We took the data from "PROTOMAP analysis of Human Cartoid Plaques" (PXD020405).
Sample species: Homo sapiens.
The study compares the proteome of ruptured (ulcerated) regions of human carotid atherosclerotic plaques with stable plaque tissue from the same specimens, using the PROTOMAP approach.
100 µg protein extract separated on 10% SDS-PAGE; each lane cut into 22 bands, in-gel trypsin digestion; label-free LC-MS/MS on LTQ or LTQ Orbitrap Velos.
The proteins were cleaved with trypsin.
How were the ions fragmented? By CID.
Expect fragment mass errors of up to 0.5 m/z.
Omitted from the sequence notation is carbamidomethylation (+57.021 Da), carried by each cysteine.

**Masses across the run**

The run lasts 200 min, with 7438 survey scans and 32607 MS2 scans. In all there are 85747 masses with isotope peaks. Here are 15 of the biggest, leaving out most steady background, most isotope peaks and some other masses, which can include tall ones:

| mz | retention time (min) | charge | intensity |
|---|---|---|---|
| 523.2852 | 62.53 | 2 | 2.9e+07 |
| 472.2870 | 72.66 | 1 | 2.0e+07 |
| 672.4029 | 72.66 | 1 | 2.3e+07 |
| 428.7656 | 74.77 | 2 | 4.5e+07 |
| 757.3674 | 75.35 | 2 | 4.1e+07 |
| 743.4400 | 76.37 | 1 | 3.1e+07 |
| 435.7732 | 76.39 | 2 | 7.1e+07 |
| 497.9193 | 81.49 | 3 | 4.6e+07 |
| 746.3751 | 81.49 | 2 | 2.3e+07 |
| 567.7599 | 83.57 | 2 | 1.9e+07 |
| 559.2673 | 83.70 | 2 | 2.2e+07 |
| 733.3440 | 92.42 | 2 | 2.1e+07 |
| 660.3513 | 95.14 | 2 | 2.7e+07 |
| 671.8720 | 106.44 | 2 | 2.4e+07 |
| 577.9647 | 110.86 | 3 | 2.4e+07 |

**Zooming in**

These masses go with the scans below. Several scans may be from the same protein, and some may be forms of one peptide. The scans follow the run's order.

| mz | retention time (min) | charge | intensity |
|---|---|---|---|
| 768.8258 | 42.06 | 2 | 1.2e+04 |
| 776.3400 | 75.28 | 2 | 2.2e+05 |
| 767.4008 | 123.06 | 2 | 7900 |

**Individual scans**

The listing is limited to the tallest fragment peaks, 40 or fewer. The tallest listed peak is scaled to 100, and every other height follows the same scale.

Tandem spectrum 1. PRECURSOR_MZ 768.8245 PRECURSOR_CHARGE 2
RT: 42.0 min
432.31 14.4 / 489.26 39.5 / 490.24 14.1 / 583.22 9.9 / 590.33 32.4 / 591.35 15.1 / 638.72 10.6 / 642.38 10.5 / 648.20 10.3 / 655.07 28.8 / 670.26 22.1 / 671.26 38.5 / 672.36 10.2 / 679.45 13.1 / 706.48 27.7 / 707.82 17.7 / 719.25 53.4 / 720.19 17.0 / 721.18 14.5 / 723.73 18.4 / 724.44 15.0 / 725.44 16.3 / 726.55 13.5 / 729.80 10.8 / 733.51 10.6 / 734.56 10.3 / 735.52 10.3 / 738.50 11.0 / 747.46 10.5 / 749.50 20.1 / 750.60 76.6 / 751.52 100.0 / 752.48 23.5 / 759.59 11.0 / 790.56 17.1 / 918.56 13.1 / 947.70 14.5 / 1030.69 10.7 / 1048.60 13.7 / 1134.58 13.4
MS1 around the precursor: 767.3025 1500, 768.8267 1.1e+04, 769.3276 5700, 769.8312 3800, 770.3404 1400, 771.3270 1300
Assigned peaks: y3 +PCR at 432.31, y4 +G at 489.26, y5 +T at 590.33, y6 +E at 719.25, y7 +A at 790.56, y8 +Q at 918.56, y10 +SE at 1134.58, b6 at 747.46, b9 +AET at 1048.60, y6 isotope at 720.19
Best candidate: E[+14.0157]VCSEQAETGPCR [80%]; else EVCSE[+14.0157]QAETGPCR [5%]
Too few site-determining ions to place the modification firmly.
Protein: Amyloid-beta precursor protein (APP, P05067)

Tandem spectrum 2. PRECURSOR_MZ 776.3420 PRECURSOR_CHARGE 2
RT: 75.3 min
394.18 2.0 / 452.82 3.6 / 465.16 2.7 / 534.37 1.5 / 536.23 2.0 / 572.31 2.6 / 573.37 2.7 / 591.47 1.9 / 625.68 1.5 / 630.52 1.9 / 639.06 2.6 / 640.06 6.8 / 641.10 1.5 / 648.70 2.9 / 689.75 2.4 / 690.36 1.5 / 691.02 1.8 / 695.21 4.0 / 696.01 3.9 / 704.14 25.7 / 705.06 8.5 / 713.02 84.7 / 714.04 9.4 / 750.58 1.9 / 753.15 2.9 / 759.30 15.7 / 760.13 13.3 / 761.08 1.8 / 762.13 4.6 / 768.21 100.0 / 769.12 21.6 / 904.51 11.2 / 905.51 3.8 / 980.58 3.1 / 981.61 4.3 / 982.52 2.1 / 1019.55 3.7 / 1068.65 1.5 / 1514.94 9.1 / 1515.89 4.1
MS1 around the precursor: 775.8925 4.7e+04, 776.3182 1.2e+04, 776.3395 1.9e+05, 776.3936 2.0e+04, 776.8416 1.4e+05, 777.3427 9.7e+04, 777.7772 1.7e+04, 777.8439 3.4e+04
Assigned peaks: no ion series assigned
Best candidate: none found

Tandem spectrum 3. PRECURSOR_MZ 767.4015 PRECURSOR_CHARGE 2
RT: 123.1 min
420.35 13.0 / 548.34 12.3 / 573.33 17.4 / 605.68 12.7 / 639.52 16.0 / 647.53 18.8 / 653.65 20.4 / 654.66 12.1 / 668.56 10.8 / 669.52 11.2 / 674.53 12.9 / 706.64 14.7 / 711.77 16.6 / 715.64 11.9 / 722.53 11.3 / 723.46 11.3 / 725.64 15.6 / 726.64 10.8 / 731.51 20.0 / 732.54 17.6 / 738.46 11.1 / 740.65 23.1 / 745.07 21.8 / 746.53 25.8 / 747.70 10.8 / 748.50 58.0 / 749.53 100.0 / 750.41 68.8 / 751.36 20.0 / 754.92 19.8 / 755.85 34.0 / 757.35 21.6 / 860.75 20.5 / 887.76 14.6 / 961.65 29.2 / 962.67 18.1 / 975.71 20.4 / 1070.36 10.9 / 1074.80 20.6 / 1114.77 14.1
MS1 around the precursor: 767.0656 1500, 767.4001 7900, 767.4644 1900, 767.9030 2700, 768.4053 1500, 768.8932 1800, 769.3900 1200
Assigned peaks: y4 at 420.35, y5 +Q at 548.34, y6 +V at 647.53, y7 +V at 746.53, y8 +N at 860.75, y9 +T at 961.65, y10 +I at 1074.80, b6 at 573.33, b7 +T at 674.53, b9 +NV at 887.76, b11 +VQ at 1114.77, y7 isotope at 747.70, y9 isotope at 962.67
Best candidate: GMLSAITNVVQN[+0.9840]TGK [85%]; else GMLSAITNVVQ[+0.9840]NTGK [5%]
Too few site-determining ions to place the modification firmly.
Protein: Protein NOXP20 (FAM114A1, Q8IWE2)

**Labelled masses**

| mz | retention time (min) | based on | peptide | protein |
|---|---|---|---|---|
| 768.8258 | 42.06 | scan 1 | E[+14.0157]VCSEQAETGPCR (site uncertain) | APP |
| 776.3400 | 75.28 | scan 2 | not assigned | - |
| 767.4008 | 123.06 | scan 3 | GMLSAITNVVQN[+0.9840]TGK (site uncertain) | FAM114A1 |